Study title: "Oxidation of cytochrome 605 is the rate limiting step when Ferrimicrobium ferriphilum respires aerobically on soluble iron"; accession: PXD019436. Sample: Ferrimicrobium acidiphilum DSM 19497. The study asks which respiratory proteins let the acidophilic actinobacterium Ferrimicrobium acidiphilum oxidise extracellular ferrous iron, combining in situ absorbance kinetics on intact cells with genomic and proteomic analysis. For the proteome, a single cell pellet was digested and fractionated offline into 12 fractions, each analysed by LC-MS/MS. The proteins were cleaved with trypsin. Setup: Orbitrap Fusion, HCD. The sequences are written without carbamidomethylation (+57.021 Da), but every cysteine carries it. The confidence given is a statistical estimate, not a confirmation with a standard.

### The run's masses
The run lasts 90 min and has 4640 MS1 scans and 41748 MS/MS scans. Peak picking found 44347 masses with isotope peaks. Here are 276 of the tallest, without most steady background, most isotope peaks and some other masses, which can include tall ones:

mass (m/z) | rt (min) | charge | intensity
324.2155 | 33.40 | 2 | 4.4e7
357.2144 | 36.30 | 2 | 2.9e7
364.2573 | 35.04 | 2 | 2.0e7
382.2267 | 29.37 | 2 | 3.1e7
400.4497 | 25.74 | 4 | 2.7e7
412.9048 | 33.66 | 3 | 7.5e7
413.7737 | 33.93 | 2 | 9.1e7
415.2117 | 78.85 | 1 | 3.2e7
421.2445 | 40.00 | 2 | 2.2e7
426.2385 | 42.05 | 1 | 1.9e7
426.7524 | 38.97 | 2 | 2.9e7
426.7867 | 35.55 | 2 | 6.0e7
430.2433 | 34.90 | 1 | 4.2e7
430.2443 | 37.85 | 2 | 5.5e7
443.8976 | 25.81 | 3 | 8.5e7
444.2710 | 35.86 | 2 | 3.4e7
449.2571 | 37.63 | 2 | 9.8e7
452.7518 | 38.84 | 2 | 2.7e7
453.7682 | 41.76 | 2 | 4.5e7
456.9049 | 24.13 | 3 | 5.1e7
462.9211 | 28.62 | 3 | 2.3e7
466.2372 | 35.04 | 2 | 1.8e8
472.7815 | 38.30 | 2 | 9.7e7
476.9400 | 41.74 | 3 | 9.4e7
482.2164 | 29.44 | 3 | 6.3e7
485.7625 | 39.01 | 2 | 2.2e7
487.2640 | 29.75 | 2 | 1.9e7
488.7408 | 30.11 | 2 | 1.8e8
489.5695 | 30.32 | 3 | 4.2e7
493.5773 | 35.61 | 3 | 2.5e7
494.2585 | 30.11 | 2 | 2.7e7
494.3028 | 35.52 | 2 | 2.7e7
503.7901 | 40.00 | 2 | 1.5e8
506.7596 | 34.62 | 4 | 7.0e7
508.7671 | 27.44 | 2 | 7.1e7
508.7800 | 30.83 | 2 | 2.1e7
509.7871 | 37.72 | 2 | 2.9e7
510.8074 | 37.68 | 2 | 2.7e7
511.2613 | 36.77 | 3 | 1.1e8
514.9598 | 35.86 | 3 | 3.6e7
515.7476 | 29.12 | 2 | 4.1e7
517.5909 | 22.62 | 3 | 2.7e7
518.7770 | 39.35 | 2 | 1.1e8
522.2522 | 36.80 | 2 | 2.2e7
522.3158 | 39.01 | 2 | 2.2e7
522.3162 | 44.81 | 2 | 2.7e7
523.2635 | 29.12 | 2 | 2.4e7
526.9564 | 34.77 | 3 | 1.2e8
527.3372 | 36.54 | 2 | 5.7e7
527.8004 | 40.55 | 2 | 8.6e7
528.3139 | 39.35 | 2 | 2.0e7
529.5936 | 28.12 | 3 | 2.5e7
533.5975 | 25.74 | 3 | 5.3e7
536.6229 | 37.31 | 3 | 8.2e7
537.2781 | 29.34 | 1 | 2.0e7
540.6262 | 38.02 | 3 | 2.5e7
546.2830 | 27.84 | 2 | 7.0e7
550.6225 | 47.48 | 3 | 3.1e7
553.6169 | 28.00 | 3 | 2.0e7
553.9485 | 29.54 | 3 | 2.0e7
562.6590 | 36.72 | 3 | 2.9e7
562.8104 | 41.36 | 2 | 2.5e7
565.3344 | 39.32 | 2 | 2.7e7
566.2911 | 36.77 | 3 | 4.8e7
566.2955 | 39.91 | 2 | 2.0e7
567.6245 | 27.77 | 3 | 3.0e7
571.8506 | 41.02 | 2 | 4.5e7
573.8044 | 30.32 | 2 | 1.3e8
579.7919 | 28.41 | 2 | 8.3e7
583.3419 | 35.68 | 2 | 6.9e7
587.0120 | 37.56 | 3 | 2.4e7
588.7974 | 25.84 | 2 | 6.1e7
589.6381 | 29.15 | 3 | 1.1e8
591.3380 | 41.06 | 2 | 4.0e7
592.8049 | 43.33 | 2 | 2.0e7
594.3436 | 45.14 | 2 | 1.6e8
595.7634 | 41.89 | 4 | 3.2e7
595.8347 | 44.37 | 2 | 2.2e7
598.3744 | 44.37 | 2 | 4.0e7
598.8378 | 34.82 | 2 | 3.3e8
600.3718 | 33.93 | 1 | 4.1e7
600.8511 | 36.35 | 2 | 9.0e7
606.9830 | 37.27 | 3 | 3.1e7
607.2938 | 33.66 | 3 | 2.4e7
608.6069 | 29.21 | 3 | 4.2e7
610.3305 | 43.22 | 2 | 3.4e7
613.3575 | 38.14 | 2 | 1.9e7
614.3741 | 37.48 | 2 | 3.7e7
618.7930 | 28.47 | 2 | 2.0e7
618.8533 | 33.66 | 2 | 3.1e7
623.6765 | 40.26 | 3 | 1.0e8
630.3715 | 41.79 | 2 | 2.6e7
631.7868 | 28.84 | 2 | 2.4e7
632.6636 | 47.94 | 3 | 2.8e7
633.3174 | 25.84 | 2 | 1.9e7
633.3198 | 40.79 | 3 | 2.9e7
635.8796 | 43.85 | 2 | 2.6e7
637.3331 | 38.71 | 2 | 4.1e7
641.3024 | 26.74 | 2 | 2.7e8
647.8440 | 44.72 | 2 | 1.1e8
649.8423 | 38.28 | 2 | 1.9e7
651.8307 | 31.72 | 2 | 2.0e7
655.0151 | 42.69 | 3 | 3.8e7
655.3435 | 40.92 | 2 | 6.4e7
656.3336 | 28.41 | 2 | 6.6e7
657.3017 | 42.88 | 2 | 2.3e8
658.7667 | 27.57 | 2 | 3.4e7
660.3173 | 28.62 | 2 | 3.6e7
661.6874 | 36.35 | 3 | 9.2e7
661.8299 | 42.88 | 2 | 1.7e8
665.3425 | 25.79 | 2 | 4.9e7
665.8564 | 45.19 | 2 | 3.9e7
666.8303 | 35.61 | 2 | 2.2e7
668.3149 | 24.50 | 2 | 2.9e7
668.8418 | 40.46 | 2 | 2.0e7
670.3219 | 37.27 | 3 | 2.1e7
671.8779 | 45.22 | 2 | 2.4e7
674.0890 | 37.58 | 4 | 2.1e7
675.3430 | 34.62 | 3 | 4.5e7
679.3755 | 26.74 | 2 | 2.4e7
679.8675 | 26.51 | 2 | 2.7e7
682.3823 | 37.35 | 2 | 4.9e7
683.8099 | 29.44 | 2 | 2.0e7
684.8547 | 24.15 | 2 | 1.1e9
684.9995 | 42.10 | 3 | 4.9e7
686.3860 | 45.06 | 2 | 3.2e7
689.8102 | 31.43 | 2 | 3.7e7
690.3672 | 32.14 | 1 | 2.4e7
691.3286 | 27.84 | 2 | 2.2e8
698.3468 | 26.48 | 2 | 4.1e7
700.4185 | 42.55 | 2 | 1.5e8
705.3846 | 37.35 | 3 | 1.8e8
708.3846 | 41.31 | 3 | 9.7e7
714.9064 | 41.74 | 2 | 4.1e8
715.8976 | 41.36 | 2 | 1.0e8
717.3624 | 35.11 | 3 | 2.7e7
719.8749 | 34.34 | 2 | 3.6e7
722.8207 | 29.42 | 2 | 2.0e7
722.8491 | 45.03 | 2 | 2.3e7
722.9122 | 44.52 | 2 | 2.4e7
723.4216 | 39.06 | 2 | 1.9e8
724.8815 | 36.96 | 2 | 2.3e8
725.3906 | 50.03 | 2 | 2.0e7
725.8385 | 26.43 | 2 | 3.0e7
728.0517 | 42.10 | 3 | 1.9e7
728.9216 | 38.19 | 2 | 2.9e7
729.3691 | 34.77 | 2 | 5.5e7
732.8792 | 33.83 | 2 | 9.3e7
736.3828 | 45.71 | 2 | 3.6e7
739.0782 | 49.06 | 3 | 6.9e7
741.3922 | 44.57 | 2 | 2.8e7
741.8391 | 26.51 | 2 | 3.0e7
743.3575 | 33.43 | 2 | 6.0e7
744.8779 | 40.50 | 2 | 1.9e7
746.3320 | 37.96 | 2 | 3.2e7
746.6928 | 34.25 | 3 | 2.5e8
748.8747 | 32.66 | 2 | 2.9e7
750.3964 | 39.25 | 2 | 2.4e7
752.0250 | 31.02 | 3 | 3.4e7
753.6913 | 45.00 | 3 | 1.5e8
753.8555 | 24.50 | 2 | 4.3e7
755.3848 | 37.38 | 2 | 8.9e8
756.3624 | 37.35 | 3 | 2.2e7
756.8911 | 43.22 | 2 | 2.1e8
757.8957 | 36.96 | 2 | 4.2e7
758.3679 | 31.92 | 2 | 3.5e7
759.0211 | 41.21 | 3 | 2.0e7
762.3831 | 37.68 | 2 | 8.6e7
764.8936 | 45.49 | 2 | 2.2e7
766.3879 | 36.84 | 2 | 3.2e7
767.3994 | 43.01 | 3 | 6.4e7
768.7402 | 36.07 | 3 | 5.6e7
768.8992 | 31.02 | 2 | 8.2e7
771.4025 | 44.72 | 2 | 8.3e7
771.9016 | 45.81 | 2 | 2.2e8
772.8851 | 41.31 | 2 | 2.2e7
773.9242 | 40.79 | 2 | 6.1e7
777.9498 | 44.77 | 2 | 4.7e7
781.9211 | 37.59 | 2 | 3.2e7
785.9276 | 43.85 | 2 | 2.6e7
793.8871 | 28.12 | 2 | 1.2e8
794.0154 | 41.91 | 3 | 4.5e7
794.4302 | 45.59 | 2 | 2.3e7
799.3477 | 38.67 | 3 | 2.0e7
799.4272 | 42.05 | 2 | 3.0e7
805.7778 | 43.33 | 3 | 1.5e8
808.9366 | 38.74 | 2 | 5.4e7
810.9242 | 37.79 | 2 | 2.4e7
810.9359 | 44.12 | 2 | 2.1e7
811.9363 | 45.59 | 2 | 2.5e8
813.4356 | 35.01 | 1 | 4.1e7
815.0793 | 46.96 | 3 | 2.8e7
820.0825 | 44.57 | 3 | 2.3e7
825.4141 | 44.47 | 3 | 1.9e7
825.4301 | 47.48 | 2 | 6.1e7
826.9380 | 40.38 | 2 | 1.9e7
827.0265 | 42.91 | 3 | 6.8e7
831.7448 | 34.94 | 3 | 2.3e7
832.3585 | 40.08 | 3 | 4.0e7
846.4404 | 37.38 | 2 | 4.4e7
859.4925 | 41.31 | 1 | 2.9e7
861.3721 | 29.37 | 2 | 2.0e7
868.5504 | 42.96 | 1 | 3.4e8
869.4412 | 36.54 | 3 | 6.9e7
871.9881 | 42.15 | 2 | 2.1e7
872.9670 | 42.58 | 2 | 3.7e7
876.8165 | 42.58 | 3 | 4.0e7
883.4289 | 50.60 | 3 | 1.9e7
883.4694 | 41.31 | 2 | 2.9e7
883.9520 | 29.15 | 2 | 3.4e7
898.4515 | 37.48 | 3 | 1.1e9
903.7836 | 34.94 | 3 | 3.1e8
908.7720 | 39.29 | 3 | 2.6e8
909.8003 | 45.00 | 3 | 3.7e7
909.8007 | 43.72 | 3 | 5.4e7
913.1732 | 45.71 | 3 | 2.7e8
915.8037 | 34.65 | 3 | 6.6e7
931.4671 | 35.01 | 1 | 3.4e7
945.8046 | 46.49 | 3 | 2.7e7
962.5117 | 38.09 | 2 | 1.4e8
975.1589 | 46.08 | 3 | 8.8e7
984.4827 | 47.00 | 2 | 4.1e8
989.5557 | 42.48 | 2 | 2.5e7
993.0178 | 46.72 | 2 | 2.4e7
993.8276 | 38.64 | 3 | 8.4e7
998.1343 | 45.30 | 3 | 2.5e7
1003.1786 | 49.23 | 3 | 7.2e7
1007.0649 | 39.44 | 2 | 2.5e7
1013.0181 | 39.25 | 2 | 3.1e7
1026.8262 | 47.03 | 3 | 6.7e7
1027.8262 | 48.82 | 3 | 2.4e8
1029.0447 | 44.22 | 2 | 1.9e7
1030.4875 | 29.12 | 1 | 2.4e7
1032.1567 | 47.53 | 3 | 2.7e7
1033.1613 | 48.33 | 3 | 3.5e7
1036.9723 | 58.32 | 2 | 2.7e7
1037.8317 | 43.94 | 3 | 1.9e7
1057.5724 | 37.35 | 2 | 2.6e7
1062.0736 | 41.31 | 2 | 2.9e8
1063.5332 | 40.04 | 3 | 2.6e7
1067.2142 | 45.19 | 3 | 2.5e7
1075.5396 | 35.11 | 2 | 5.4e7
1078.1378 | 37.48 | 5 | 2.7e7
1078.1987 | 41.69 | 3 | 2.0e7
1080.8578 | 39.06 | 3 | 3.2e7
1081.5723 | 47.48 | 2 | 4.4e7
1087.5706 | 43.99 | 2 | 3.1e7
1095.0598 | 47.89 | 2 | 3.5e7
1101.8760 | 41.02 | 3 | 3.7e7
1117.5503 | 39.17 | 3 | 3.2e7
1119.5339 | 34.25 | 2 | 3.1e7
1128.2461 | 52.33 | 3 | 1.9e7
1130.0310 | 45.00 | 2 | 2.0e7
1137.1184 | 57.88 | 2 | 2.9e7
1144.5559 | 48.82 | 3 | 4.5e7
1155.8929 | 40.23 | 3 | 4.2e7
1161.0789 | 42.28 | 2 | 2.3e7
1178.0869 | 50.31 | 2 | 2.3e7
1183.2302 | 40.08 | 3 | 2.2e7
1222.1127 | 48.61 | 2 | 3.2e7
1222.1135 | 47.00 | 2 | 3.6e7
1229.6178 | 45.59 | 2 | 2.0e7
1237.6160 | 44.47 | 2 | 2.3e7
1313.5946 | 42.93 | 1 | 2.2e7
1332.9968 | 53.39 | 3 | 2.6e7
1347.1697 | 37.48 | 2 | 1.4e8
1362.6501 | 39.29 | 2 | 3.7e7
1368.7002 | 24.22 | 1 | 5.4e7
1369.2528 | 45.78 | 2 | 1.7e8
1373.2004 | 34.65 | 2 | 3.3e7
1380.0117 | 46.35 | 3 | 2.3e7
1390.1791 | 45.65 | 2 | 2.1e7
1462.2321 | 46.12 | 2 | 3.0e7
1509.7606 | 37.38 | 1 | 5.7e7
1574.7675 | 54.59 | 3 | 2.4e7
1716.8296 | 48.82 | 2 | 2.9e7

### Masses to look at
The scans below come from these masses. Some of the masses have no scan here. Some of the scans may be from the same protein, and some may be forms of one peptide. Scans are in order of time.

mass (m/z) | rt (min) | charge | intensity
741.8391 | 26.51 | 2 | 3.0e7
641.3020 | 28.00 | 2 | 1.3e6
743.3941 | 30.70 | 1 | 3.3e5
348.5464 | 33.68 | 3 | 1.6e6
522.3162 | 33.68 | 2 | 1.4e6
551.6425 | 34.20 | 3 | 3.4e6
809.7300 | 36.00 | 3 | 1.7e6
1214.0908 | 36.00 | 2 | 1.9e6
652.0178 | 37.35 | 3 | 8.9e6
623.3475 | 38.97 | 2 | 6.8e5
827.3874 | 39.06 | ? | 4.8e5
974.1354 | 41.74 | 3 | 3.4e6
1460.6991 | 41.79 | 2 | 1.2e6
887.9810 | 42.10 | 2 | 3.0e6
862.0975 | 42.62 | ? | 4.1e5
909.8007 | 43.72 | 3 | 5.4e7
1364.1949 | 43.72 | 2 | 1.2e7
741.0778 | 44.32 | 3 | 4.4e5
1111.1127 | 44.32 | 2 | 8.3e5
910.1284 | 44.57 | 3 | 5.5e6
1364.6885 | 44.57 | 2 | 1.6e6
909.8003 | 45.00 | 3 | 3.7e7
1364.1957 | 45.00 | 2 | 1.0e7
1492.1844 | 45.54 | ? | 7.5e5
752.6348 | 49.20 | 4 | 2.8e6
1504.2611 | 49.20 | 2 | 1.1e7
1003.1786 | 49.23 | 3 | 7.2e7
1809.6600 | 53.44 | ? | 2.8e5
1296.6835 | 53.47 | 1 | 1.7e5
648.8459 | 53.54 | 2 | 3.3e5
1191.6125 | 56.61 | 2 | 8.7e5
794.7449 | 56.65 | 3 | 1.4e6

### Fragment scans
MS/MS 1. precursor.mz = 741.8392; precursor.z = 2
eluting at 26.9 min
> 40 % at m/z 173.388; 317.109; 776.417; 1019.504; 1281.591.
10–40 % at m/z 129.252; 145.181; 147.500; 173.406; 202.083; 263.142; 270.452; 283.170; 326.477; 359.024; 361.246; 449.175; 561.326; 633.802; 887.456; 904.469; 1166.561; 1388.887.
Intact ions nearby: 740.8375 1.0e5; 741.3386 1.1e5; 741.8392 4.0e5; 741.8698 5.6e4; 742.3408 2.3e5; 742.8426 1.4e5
Match: SNDFDQSQAETLK, 99%
Fragment ions:
361.246,y3
561.326,y5
776.417,y7
904.469,y8
1019.504,y9
1166.561,y10
1281.591,y11
202.083,b2
317.109,b3
887.456,y8-17

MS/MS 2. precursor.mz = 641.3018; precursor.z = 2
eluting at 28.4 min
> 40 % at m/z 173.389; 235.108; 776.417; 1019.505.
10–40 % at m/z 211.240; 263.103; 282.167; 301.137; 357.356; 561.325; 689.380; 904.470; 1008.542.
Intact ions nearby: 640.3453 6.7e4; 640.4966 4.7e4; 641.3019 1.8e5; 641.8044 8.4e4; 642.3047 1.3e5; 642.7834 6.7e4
Compared with scan 1, this peptide measures about 201.07 Da lighter. The peaks in common include that scan's y5, y7, y8 and y9.
Match: DFDQSQAETLK, 99%
Fragment ions:
561.325,y5
689.380,y6
776.417,y7
904.470,y8
1019.505,y9
263.103,b2
235.108,a2

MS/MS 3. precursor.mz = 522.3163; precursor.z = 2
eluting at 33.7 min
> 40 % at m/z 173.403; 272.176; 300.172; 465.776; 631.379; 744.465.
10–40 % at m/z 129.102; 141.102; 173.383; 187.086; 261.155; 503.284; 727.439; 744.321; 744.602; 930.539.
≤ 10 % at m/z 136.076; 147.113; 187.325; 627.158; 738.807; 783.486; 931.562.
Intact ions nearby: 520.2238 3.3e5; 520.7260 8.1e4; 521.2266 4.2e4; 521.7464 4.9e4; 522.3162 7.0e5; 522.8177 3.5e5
Match: LWIKLENK, 99%
Fragment ions:
147.113,y1
261.155,y2
503.284,y4
631.379,y5
744.465,y6
930.539,y7
465.776,y7^2
300.172,b2
783.486,b6
129.102,y1-18
727.439,y6-17
272.176,a2

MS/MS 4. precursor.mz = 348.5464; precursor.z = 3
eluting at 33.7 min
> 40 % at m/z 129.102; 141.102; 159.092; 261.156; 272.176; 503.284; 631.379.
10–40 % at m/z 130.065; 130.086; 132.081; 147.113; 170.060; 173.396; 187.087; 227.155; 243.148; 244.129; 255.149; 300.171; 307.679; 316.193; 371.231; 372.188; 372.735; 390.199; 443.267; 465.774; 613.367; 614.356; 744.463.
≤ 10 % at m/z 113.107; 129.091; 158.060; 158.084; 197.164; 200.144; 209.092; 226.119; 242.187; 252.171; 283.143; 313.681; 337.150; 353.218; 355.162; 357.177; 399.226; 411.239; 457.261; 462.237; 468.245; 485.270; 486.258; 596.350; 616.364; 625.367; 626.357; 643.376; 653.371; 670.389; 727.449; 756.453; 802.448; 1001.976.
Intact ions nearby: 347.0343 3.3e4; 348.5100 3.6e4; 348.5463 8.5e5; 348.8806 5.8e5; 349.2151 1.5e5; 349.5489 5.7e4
The same neutral mass as scan 3, in a different charge state and at about the same time. Shared peaks include scan 3's b2, y1, y2, y4, y5, y6 and y7^2.
Match: LWIKLENK, 99%
Fragment ions:
147.113,y1
261.156,y2
390.199,y3
503.284,y4
631.379,y5
316.193,y5^2
744.463,y6
372.735,y6^2
465.774,y7^2
300.171,b2
129.102,y1-18
130.086,y1-17
244.129,y2-17
372.188,y3-18
485.270,y4-18
486.258,y4-17
613.367,y5-18
614.356,y5-17
307.679,y5-17^2
457.261,y7-17^2
272.176,a2
242.187,int(IK)
353.218,int(KLE-18)
357.177,int(LEN)
371.231,int(KLE)
159.092,imm. W

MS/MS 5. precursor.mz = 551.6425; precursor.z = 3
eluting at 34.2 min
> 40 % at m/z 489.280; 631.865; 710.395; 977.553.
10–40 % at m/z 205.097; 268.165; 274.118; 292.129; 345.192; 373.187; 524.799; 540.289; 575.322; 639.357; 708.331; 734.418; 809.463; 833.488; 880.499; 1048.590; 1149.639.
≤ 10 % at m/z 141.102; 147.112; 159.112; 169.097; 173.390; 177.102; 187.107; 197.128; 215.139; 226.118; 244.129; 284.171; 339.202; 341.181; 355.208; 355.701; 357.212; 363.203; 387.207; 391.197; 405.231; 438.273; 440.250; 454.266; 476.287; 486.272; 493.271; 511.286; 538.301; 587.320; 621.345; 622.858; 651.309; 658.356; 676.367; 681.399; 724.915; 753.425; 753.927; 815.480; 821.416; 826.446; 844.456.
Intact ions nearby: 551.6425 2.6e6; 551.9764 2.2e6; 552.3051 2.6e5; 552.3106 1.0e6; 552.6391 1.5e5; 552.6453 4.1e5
Match: FGSVLTAPAVAVGQAHK, 99%
Fragment ions:
147.112,y1
284.171,y2
355.208,y3
540.289,y5
639.357,y6
710.395,y7
355.701,y7^2
809.463,y8
405.231,y8^2
880.499,y9
977.553,y10
489.280,y10^2
1048.590,y11
524.799,y11^2
1149.639,y12
575.322,y12^2
631.865,y13^2
681.399,y14^2
724.915,y15^2
753.425,y16^2
205.097,b2
292.129,b3
391.197,b4
676.367,b7
844.456,b9
622.858,y13-18^2
274.118,b3-18
373.187,b4-18
486.272,b5-18
587.320,b6-18
658.356,b7-18
826.446,b9-18
177.102,a2
363.203,a4
141.102,int(AP-28)
159.112,int(SV-28)
169.097,int(AP)
187.107,int(SV)
197.128,int(LT-18)
215.139,int(LT)
226.118,int(GSV-18)
244.129,int(GSV)
268.165,int(PAV)
339.202,int(APAV)
341.181,int(TAPA)
357.212,int(GSVL)
438.273,int(PAVAV)
753.927,y16^2 iso1

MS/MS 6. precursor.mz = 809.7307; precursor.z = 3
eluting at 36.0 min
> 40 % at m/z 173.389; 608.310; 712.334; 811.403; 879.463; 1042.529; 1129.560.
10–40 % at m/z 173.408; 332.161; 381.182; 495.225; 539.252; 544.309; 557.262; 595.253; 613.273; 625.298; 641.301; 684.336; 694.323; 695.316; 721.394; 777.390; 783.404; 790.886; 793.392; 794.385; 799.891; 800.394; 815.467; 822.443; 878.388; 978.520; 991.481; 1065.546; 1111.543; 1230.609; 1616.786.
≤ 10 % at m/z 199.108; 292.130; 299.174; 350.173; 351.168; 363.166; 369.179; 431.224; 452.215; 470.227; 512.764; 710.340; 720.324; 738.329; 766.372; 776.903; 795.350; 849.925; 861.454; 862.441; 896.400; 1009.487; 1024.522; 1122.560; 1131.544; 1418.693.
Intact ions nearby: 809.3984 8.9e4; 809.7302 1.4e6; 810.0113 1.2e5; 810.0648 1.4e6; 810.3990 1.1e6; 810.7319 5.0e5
Match: VSYYQAVPTSTTSYGTIINSM(+15.99)K, 99%
Fragment ions:
381.182,y3
495.225,y4
608.310,y5
721.394,y6
822.443,y7
879.463,y8
1042.529,y9
1129.560,y10
1230.609,y11
1418.693,y13
1616.786,y15
350.173,b3
641.301,b5
712.334,b6
811.403,b7
431.224,y4-64
544.309,y5-64
815.467,y8-64
861.454,y8-18
862.441,y8-17
1024.522,y9-18
512.764,y9-18^2
1111.543,y10-18
799.891,y15-18^2
849.925,y16-17^2
332.161,b3-18
694.323,b6-18
793.392,b7-18
684.336,a6
783.404,a7
199.108,int(PT)
292.130,int(YQ)
299.174,int(QAV)
363.166,int(YQA)
800.394,y15-18^2 iso1

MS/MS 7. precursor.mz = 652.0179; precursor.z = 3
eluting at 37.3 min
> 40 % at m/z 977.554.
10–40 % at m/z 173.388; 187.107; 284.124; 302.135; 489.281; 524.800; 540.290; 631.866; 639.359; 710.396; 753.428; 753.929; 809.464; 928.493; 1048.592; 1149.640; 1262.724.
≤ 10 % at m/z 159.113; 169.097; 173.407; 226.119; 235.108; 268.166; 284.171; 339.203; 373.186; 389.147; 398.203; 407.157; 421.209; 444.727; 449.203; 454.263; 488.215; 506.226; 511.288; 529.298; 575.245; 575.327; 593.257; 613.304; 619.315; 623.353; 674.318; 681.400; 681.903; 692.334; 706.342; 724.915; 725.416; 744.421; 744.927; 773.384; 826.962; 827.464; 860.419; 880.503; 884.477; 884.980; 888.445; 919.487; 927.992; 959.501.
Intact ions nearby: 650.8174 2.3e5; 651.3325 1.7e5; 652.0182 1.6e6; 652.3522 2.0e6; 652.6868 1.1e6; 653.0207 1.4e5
Relative to scan 5, this peptide measures about 301.13 Da heavier. The peaks in common include scan 5's y11, y11^2, y12, y12^2, y13^2, y14^2, y15^2 and y16^2. Moved by the same mass: scan 5's b2 to 506.226 (b5 here), b3 to 593.257 (b6 here).
Match: VSDFGSVLTAPAVAVGQAHK, 99%
Fragment ions:
284.171,y2
540.290,y5
639.359,y6
710.396,y7
809.464,y8
880.503,y9
977.554,y10
489.281,y10^2
1048.592,y11
524.800,y11^2
1149.640,y12
575.327,y12^2
1262.724,y13
631.866,y13^2
681.400,y14^2
724.915,y15^2
753.428,y16^2
826.962,y17^2
884.477,y18^2
927.992,y19^2
187.107,b2
302.135,b3
449.203,b4
506.226,b5
593.257,b6
623.353,y13-17^2
744.421,y16-18^2
169.097,b2-18
284.124,b3-18
488.215,b5-18
575.245,b6-18
674.318,b7-18
888.445,b9-18
159.113,a2
421.209,a4
268.166,int(PAV)
339.203,int(APAV)
407.157,int(SDFG)
681.903,y14^2 iso1
725.416,y15^2 iso1
744.927,y16-18^2 iso1
753.929,y16^2 iso1
827.464,y17^2 iso1
884.980,y18^2 iso1
928.493,y19^2 iso1

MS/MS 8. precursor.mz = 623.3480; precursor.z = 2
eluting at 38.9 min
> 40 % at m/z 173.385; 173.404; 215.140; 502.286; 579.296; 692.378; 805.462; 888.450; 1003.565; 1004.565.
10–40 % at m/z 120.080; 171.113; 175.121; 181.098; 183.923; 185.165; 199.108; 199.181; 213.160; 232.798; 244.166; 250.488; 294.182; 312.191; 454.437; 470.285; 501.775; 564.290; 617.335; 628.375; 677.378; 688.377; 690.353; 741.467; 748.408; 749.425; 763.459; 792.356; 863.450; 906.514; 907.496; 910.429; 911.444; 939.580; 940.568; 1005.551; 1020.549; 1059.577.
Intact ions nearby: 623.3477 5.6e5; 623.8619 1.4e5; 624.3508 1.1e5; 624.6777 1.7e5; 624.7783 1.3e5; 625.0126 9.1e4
Match: EIPTILSM(+15.99)GLR, 95%
Fragment ions:
175.121,y1
579.296,y5
692.378,y6
805.462,y7
906.514,y8
1003.565,y9
502.286,y9^2
741.467,y7-64
470.285,y9-64^2
215.140,a2
312.191,a3
1004.565,y9 iso1

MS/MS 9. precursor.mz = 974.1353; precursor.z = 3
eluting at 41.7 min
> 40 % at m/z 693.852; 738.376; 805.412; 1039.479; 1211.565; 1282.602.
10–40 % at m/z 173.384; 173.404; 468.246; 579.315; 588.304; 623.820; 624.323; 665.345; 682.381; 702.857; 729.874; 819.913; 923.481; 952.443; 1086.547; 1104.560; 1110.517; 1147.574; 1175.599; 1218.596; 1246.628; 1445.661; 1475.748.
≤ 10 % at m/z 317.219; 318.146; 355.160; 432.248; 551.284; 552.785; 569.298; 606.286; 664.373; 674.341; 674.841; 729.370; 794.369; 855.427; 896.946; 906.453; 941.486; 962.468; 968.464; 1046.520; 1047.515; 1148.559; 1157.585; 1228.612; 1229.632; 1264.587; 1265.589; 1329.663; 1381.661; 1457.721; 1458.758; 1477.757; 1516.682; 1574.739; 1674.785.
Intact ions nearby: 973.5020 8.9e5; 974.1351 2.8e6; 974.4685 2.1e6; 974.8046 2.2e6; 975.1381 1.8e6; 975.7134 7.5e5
Match: APADITIGTTYAATGAYATASM(+15.99)PEFDGLK, 85% or PAADITIGTTYAATGAYATASM(+15.99)PEFDGLK, 10%
The peaks leave doubt about the order of one residue pair.
Fragment ions (first sequence):
317.219,y3
432.248,y4
579.315,y5
805.412,y7
952.443,y8
1039.479,y9
1110.517,y10
1211.565,y11
606.286,y11^2
1282.602,y12
1445.661,y13
1516.682,y14
1674.785,y16
355.160,b4
468.246,b5
569.298,b6
682.381,b7
941.486,b10
1104.560,b11
1175.599,b12
1246.628,b13
1475.748,b16
1046.520,y10-64
1147.574,y11-64
1218.596,y12-64
1264.587,y12-18
1265.589,y12-17
1381.661,y13-64
551.284,b6-18
664.373,b7-18
923.481,b10-18
1086.547,b11-18
1157.585,b12-18
1228.612,b13-18
1329.663,b14-18
1457.721,b16-18
968.464,parent-17^3
1047.515,y10-64 iso1

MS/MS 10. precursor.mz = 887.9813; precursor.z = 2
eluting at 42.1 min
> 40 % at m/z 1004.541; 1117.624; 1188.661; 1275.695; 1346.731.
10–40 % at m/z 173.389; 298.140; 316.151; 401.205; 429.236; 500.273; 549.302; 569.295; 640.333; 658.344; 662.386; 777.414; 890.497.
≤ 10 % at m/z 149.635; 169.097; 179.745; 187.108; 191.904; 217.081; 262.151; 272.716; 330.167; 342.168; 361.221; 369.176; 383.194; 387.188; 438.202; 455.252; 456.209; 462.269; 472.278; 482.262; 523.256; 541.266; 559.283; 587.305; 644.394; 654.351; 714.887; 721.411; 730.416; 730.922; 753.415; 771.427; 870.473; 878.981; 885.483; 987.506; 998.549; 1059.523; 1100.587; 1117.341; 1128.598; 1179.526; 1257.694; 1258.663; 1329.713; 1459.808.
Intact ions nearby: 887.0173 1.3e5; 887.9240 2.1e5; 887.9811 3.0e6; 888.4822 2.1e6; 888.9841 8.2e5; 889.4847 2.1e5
Match: VSEIASALNLDISTVSR, 99%
Fragment ions:
262.151,y2
361.221,y3
462.269,y4
549.302,y5
662.386,y6
777.414,y7
890.497,y8
1004.541,y9
1117.624,y10
1188.661,y11
1275.695,y12
1346.731,y13
1459.808,y14
730.416,y14^2
187.108,b2
316.151,b3
429.236,b4
500.273,b5
587.305,b6
658.344,b7
771.427,b8
998.549,b10
987.506,y9-17
1257.694,y12-18
1258.663,y12-17
1329.713,y13-17
721.411,y14-18^2
169.097,b2-18
298.140,b3-18
482.262,b5-18
569.295,b6-18
640.333,b7-18
753.415,b8-18
472.278,a5
878.981,parent-18^2
217.081,int(SE)
330.167,int(SEI)
401.205,int(SEIA)
730.922,y14^2 iso1

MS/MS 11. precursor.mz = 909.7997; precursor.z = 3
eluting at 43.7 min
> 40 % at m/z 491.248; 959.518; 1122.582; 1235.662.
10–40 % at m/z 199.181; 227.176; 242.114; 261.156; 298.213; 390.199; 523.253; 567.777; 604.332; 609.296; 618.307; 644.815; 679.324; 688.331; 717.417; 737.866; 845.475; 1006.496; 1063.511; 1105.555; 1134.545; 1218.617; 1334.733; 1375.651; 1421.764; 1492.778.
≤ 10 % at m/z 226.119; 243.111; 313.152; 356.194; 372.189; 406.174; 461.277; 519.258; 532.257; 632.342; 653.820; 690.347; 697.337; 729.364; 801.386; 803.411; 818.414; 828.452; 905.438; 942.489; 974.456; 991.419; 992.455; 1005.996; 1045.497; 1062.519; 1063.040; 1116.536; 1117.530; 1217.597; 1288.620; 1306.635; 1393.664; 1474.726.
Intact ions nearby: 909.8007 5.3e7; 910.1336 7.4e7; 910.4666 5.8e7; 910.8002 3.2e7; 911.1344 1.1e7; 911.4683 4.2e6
Match: LIAYNDQSSAATASVLYNQLITQ(+0.98)NK, 95%
Fragment ions:
261.156,y2
390.199,y3
491.248,y4
604.332,y5
717.417,y6
845.475,y7
959.518,y8
1122.582,y9
1235.662,y10
1334.733,y11
1421.764,y12
227.176,b2
298.213,b3
461.277,b4
690.347,b6
818.414,b7
905.438,b8
1063.511,b10
1134.545,b11
1306.635,b13
1393.664,b14
372.189,y3-18
828.452,y7-17
942.489,y8-17
1105.555,y9-17
801.386,b7-17
974.456,b9-18
1045.497,b10-18
1116.536,b11-18
1288.620,b13-18
1375.651,b14-18
1474.726,b15-18
199.181,a2
243.111,int(NQ)
356.194,int(NQL)
406.174,int(YNQ)
519.258,int(LYNQ)

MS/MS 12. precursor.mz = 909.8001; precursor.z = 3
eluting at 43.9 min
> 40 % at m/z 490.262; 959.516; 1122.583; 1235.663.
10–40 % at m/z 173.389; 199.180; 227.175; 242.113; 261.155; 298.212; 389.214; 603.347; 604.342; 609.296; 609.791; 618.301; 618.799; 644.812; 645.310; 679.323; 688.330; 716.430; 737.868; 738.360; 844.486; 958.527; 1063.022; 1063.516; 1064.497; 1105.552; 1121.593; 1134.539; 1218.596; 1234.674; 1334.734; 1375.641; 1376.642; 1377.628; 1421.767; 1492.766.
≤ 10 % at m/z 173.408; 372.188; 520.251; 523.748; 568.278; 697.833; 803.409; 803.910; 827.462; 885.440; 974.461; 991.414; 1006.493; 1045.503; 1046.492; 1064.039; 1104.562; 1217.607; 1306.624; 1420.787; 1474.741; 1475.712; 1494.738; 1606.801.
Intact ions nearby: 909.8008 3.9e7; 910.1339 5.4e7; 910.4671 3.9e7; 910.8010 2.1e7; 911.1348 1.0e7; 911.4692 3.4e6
The same precursor as scan 11 and at about the same time. A modification may sit on another residue here, which would move the fragments between the two sites. Shared peaks include scan 11's b11, b13, y2, y8, y9, y10, y11 and y12.
Match: LIAYNDQSSAATASVLYN(+0.98)QLITQNK, 90% or LIAYNDQSSAATASVLYNQ(+0.98)LITQNK, 5%
Too few site-determining ions to place the modification firmly.
Fragment ions (first sequence):
261.155,y2
389.214,y3
490.262,y4
603.347,y5
716.430,y6
844.486,y7
959.516,y8
1122.583,y9
1235.663,y10
1334.734,y11
1421.767,y12
227.175,b2
298.212,b3
1063.516,b10
1134.539,b11
1306.624,b13
372.188,y3-17
827.462,y7-17
1104.562,y9-18
1105.552,y9-17
974.461,b9-18
1045.503,b10-18
1375.641,b14-18
1376.642,b14-17
1475.712,b15-17
199.180,a2

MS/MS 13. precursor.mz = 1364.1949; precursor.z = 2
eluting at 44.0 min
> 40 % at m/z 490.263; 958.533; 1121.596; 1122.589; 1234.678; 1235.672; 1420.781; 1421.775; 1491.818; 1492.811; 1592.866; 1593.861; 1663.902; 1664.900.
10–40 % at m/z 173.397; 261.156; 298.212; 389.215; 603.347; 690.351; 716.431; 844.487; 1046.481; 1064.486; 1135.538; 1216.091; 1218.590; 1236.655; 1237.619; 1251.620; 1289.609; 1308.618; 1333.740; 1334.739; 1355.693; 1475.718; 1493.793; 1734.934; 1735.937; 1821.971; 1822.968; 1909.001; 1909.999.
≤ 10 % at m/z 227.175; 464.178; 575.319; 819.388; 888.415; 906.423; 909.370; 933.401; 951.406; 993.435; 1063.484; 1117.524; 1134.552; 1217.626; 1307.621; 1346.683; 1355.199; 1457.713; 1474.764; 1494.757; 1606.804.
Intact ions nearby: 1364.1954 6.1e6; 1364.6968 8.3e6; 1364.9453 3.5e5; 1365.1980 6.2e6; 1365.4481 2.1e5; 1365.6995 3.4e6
Same neutral mass as scan 11, at another charge and at about the same time. A modification may sit on another residue here, which would move the fragments between the two sites. The peaks in common include scan 11's b2, b3, b6 and y2.
Match: LIAYNDQ(+0.98)SSAATASVLYNQLITQNK, 90% or LIAYN(+0.98)DQSSAATASVLYNQLITQNK, 5%
Too few site-determining ions to place the modification firmly.
Fragment ions (first sequence):
261.156,y2
389.215,y3
490.263,y4
603.347,y5
716.431,y6
844.487,y7
958.533,y8
1121.596,y9
1234.678,y10
1333.740,y11
1420.781,y12
1491.818,y13
1592.866,y14
1663.902,y15
1734.934,y16
1821.971,y17
1909.001,y18
227.175,b2
298.212,b3
575.319,b5
690.351,b6
819.388,b7
906.423,b8
1064.486,b10
1135.538,b11
1307.621,b13
1606.804,b16
888.415,b8-18
1046.481,b10-18
1117.524,b11-18
1289.609,b13-18
1355.199,parent-18^2
1355.693,parent-17^2
464.178,int(AYND)
1235.672,y10 iso1
1308.618,b13 iso1
1334.739,y11 iso1
1421.775,y12 iso1
1492.811,y13 iso1
1593.861,y14 iso1
1664.900,y15 iso1
1735.937,y16 iso1
1822.968,y17 iso1
1909.999,y18 iso1

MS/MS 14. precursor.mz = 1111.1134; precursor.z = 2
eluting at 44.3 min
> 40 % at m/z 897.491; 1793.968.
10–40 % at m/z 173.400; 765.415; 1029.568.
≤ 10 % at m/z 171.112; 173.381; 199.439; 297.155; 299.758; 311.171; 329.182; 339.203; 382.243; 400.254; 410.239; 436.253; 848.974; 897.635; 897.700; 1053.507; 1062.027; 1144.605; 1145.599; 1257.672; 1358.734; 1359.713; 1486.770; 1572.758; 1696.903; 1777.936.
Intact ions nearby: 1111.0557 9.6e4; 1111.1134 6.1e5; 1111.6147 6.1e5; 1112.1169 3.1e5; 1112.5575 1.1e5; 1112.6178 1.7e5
Match: GIASVPPLGATLDPATGALSIGSR, 90%
Fragment ions:
1029.568,y11
1144.605,y12
1257.672,y13
1358.734,y14
1486.770,y16
1696.903,y18
848.974,y18^2
1793.968,y19
897.491,y19^2
171.112,b2
329.182,b4
311.171,b4-18
410.239,b5-18
339.203,int(PLGA)
436.253,int(PPLGA)
1145.599,y12 iso1

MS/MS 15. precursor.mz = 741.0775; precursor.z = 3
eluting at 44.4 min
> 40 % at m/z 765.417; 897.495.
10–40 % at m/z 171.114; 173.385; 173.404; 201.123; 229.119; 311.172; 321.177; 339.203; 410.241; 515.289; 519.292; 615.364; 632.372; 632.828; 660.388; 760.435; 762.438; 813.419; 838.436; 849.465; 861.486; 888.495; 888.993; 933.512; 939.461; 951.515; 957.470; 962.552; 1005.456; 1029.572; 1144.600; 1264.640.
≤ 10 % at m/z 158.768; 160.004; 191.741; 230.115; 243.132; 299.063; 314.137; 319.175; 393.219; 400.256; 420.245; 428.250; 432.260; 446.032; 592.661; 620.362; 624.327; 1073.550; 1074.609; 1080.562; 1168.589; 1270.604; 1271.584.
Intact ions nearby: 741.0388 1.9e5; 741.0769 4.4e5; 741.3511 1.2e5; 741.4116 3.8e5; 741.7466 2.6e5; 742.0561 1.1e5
The same neutral mass as scan 14, at another charge and at about the same time. Shared peaks include scan 14's b2, y11, y12 and y19^2.
Match: GIASVPPLGATLDPATGALSIGSR, 90%
Fragment ions:
319.175,y3
432.260,y4
519.292,y5
632.372,y6
760.435,y8
861.486,y9
1029.572,y11
515.289,y11^2
1144.600,y12
897.495,y19^2
171.114,b2
428.250,b5
888.495,y19-18^2
888.993,y19-17^2
311.172,b4-18
410.241,b5-18
400.256,a5
230.115,int(GAT)
339.203,int(PLGA)

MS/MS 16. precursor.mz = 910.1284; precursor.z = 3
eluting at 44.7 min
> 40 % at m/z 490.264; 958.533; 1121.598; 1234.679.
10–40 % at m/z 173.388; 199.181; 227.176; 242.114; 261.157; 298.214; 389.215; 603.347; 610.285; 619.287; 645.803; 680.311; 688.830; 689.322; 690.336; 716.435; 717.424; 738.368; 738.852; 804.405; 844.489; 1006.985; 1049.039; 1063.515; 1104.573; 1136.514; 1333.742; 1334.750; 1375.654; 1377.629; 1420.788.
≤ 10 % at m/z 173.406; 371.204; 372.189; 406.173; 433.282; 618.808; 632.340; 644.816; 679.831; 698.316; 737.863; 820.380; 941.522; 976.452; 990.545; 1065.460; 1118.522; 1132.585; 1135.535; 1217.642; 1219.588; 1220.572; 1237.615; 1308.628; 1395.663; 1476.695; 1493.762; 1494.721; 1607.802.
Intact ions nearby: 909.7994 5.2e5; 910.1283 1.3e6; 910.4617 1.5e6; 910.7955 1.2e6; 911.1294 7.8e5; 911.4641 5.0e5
Compared with scan 12, this peptide measures about 0.98 Da heavier. The peaks in common include scan 12's b2, b3, y2, y3, y4, y5, y6 and y7.
Match: LIAYN(+0.98)DQ(+0.98)SSAATASVLYNQLITQNK, 95%
Fragment ions:
261.157,y2
389.215,y3
490.264,y4
603.347,y5
716.435,y6
844.489,y7
958.533,y8
1121.598,y9
1234.679,y10
1333.742,y11
1420.788,y12
227.176,b2
298.214,b3
820.380,b7
1065.460,b10
1136.514,b11
1494.721,b15
1607.802,b16
371.204,y3-18
372.189,y3-17
941.522,y8-17
1104.573,y9-17
1217.642,y10-17
1377.629,b14-18
1476.695,b15-18
199.181,a2
406.173,int(YNQ)
1334.750,y11 iso1

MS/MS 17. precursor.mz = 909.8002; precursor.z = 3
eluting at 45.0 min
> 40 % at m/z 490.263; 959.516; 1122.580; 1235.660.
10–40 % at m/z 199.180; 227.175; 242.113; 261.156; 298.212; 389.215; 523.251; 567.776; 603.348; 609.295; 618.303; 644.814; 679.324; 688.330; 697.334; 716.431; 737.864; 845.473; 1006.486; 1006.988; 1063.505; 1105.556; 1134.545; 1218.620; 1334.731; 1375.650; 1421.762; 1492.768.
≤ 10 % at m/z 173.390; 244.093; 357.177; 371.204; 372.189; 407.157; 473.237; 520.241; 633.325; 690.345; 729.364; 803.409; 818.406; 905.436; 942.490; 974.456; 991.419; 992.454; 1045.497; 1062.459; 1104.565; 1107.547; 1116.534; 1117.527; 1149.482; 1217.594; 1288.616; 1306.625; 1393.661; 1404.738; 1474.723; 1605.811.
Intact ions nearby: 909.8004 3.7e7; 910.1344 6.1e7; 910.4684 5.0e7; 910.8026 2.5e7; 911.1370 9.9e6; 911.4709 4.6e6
The same precursor as scan 12. A modification may sit on another residue here, which would move the fragments between the two sites. Recurring here: scan 12's y4, y5, y6, y8, y9, y10, y11 and y12.
Match: LIAYNDQSSAATASVLYNQ(+0.98)LITQNK, 99%
Fragment ions:
261.156,y2
389.215,y3
490.263,y4
603.348,y5
716.431,y6
845.473,y7
959.516,y8
1122.580,y9
1235.660,y10
1334.731,y11
1421.762,y12
227.175,b2
298.212,b3
690.345,b6
818.406,b7
905.436,b8
1063.505,b10
1134.545,b11
1306.625,b13
1393.661,b14
1605.811,b16
371.204,y3-18
372.189,y3-17
473.237,y4-17
942.490,y8-17
1104.565,y9-18
1105.556,y9-17
1404.738,y12-17
974.456,b9-18
1045.497,b10-18
1116.534,b11-18
1288.616,b13-18
1375.650,b14-18
1474.723,b15-18
199.180,a2
244.093,int(DQ)
357.177,int(NQ(+0.98)L)
407.157,int(YNQ(+0.98))
520.241,int(LYNQ(+0.98))

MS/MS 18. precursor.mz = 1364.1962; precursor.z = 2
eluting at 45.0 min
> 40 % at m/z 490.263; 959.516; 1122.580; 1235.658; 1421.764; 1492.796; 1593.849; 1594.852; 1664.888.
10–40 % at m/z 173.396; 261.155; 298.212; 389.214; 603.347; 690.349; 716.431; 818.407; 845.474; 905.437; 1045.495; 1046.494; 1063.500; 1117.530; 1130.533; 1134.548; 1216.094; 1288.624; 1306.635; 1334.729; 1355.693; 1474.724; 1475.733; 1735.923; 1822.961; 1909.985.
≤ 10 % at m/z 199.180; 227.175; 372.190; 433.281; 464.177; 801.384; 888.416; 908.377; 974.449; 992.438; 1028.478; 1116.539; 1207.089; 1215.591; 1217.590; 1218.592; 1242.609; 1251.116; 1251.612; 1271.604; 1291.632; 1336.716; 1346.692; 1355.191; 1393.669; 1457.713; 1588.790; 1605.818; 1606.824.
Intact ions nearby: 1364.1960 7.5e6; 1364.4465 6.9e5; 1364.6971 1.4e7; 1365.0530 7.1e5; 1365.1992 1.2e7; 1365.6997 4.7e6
Same neutral mass as scan 11, at another charge. A modification may sit on another residue here, which would move the fragments between the two sites. The peaks in common include that scan's b14, y2, y7, y8, y9, y10, y11 and y12.
Match: LIAYNDQSSAATASVLYNQ(+0.98)LITQNK, 98%
Fragment ions:
261.155,y2
389.214,y3
490.263,y4
603.347,y5
716.431,y6
845.474,y7
959.516,y8
1122.580,y9
1235.658,y10
1334.729,y11
1421.764,y12
1492.796,y13
1593.849,y14
1664.888,y15
1735.923,y16
1822.961,y17
1909.985,y18
1215.591,y22^2
1251.116,y23^2
227.175,b2
298.212,b3
690.349,b6
818.407,b7
905.437,b8
1063.500,b10
1134.548,b11
1306.635,b13
1393.669,b14
1605.818,b16
372.190,y3-17
1207.089,y22-17^2
1242.609,y23-17^2
801.384,b7-17
888.416,b8-17
974.449,b9-18
1045.495,b10-18
1046.494,b10-17
1116.539,b11-18
1117.530,b11-17
1217.590,b12-18
1288.624,b13-18
1474.724,b15-18
1588.790,b16-17
199.180,a2
1355.191,parent-18^2
1355.693,parent-17^2
464.177,int(AYND)
1216.094,y22^2 iso1
1218.592,b12-18 iso1
1251.612,y23^2 iso1
1475.733,b15-18 iso1
1594.852,y14 iso1
1606.824,b16 iso1

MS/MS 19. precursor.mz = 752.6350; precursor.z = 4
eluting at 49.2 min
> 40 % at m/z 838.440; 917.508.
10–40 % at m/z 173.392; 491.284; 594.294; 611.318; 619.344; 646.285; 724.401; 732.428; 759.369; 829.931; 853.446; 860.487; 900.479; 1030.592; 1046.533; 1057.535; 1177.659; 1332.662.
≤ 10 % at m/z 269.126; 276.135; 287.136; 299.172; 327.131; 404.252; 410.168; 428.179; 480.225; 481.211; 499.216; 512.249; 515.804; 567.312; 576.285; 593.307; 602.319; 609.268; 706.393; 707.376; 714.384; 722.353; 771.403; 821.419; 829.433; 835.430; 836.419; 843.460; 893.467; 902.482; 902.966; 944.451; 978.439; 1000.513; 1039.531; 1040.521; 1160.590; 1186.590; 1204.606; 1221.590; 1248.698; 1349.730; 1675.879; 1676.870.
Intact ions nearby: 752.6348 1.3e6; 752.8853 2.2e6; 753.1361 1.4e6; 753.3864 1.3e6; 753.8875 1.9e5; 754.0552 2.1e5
Match: ATNPGAVLEFGFQPNDTAFLGQLQSSGIK, 99%
Fragment ions:
404.252,y4
491.284,y5
619.344,y6
732.428,y7
860.487,y8
917.508,y9
1030.592,y10
515.804,y10^2
1177.659,y11
1248.698,y12
1675.879,y16
838.440,y16^2
287.136,b3
512.249,b6
611.318,b7
724.401,b8
853.446,b9
1000.513,b10
1057.535,b11
1204.606,b12
1332.662,b13
602.319,y6-17
843.460,y8-17
900.479,y9-17
829.433,y16-18^2
829.931,y16-17^2
893.467,y17-18^2
269.126,b3-18
593.307,b7-18
594.294,b7-17
706.393,b8-18
707.376,b8-17
835.430,b9-18
836.419,b9-17
1039.531,b11-18
1186.590,b12-18
276.135,int(FQ)
299.172,int(LGQ)
327.131,int(PND)
428.179,int(PNDT)
480.225,int(FGFQ)
481.211,int(EFGF)
499.216,int(PNDTA)
567.312,int(PGAVLE)
646.285,int(PNDTAF)
1676.870,y16 iso1

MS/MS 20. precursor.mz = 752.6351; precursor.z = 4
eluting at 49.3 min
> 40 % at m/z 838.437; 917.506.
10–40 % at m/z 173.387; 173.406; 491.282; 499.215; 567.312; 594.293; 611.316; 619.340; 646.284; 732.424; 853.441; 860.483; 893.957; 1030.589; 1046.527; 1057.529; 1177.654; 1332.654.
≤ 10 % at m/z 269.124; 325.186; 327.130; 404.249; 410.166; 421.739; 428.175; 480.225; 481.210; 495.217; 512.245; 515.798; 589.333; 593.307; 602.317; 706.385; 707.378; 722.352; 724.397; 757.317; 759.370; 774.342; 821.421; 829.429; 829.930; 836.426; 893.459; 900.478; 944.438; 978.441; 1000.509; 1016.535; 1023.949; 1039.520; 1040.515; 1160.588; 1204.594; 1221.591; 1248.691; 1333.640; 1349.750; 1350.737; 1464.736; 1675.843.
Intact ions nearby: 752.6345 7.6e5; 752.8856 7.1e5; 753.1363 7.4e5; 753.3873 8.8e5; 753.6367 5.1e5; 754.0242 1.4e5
The same precursor as scan 19 and at about the same time. Shared peaks include scan 19's y7, y8, y9, y10, y10^2, y11, y12 and y16^2.
Match: ATNPGAVLEFGFQPNDTAFLGQLQSSGIK, 99%
Fragment ions:
404.249,y4
491.282,y5
619.340,y6
732.424,y7
860.483,y8
917.506,y9
1030.589,y10
515.798,y10^2
1177.654,y11
589.333,y11^2
1248.691,y12
1349.750,y13
838.437,y16^2
512.245,b6
611.316,b7
724.397,b8
853.441,b9
1000.509,b10
1057.529,b11
1204.594,b12
1332.654,b13
602.317,y6-17
421.739,y8-18^2
900.478,y9-17
829.429,y16-18^2
893.459,y17-18^2
893.957,y17-17^2
269.124,b3-18
495.217,b6-17
593.307,b7-18
594.293,b7-17
706.385,b8-18
707.378,b8-17
1039.520,b11-18
325.186,int(PGAV)
327.130,int(PND)
428.175,int(PNDT)
480.225,int(FGFQ)
481.210,int(EFGF)
499.215,int(PNDTA)
567.312,int(PGAVLE)
646.284,int(PNDTAF)
829.930,y16-18^2 iso1

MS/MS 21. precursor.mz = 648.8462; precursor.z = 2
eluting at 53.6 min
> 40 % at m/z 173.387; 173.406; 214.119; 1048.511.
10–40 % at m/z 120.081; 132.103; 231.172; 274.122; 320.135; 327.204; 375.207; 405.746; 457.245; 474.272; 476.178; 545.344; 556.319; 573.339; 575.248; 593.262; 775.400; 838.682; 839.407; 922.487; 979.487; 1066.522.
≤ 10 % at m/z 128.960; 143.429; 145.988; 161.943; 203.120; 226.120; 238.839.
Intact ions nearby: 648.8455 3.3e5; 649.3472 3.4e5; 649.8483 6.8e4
Match: VNIFVSDFGSVL, 99%
Fragment ions:
132.103,y1
231.172,y2
214.119,b2
327.204,b3
474.272,b4
573.339,b5
775.400,b7
979.487,b9
1066.522,b10
457.245,b4-17
556.319,b5-17
1048.511,b10-18
545.344,a5
375.207,int(NIF)
120.081,imm. F

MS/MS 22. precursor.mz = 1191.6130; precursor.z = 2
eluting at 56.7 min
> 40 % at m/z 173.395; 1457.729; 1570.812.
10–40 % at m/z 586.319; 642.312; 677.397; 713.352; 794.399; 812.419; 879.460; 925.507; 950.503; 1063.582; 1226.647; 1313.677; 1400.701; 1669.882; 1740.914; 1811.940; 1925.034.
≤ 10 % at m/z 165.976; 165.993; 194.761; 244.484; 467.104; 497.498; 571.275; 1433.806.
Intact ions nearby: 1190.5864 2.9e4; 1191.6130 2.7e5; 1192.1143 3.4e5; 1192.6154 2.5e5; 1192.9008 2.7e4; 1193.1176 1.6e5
Match: EAAGELAAVLGSSYLASDLFELR, 99%
Fragment ions:
677.397,y5
879.460,y7
950.503,y8
1063.582,y9
1226.647,y10
1313.677,y11
1400.701,y12
1457.729,y13
1570.812,y14
1669.882,y15
1740.914,y16
1811.940,y17
1925.034,y18
571.275,b6
642.312,b7
713.352,b8
812.419,b9
925.507,b10
794.399,b9-18

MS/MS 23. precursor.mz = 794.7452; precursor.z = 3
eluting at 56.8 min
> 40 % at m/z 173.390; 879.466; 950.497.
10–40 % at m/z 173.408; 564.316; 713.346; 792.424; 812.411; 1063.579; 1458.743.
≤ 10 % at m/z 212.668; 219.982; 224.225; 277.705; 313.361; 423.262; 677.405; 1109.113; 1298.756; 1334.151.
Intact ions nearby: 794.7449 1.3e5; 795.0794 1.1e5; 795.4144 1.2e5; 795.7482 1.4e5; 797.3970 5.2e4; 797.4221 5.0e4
Same neutral mass as scan 22, in a different charge state and at about the same time. Shared peaks include that scan's b8, b9, y5, y7, y8 and y9.
Match: EAAGELAAVLGSSYLASDLFELR, 90%
Fragment ions:
564.316,y4
677.405,y5
792.424,y6
879.466,y7
950.497,y8
1063.579,y9
713.346,b8
812.411,b9

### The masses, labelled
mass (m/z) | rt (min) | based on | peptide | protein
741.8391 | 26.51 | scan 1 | SNDFDQSQAETLK | livK
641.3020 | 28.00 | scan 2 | DFDQSQAETLK | livK
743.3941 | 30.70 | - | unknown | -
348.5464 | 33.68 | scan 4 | LWIKLENK | livK
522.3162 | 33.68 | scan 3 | LWIKLENK | livK
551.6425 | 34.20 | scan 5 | FGSVLTAPAVAVGQAHK | livK
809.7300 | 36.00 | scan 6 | VSYYQAVPTSTTSYGTIINSM(+15.99)K | livK
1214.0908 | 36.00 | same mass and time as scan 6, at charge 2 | VSYYQAVPTSTTSYGTIINSM(+15.99)K | livK
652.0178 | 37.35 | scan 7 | VSDFGSVLTAPAVAVGQAHK | livK
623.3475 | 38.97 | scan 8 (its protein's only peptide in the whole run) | EIPTILSM(+15.99)GLR | CYTH domain protein (A0A0D8FXK1) (rests on one peptide)
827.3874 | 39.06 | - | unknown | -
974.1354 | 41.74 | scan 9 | APADITIGTTYAATGAYATASM(+15.99)PEFDGLK | livK
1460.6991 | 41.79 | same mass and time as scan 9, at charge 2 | APADITIGTTYAATGAYATASM(+15.99)PEFDGLK | livK
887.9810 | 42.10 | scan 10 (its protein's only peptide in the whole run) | VSEIASALNLDISTVSR | MarR family protein (A0A0D8FT45) (rests on one peptide)
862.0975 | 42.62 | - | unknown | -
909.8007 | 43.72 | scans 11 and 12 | LIAYNDQSSAATASVLYNQLITQ(+0.98)NK | livK
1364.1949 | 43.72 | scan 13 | LIAYNDQ(+0.98)SSAATASVLYNQLITQNK (site uncertain) | livK
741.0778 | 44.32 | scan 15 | GIASVPPLGATLDPATGALSIGSR | quiP
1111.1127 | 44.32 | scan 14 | GIASVPPLGATLDPATGALSIGSR | quiP
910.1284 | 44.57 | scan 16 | LIAYN(+0.98)DQ(+0.98)SSAATASVLYNQLITQNK | livK
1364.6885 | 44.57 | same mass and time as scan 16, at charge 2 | LIAYN(+0.98)DQ(+0.98)SSAATASVLYNQLITQNK | livK
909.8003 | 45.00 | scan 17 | LIAYNDQSSAATASVLYNQ(+0.98)LITQNK | livK
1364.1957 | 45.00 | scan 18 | LIAYNDQSSAATASVLYNQ(+0.98)LITQNK | livK
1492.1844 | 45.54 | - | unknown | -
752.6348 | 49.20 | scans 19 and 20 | ATNPGAVLEFGFQPNDTAFLGQLQSSGIK | livK
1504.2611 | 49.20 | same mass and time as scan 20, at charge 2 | ATNPGAVLEFGFQPNDTAFLGQLQSSGIK | livK
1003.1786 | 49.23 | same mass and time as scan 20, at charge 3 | ATNPGAVLEFGFQPNDTAFLGQLQSSGIK | livK
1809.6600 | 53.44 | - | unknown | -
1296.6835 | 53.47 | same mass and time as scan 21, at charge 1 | VNIFVSDFGSVL | livK
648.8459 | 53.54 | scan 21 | VNIFVSDFGSVL | livK
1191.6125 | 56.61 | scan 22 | EAAGELAAVLGSSYLASDLFELR | quiP
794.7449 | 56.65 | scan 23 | EAAGELAAVLGSSYLASDLFELR | quiP

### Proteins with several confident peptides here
- Scans 1, 2, 3, 4, 5, 6, 7, 9, 11, 12, 13, 16, 17, 18, 19, 20 and 21: 10 peptides of Leucine-specific-binding protein (livK, A0A0D8FQH3). These scans cover residues 39-75, 92-140, 194-206 and 216-266 of its 421 residues.
- Scans 14, 15, 22 and 23: 2 peptides of Acyl-homoserine lactone acylase QuiP (quiP, A0A0D8FX35). These scans cover residues 26-49 and 109-131 of its 821 residues.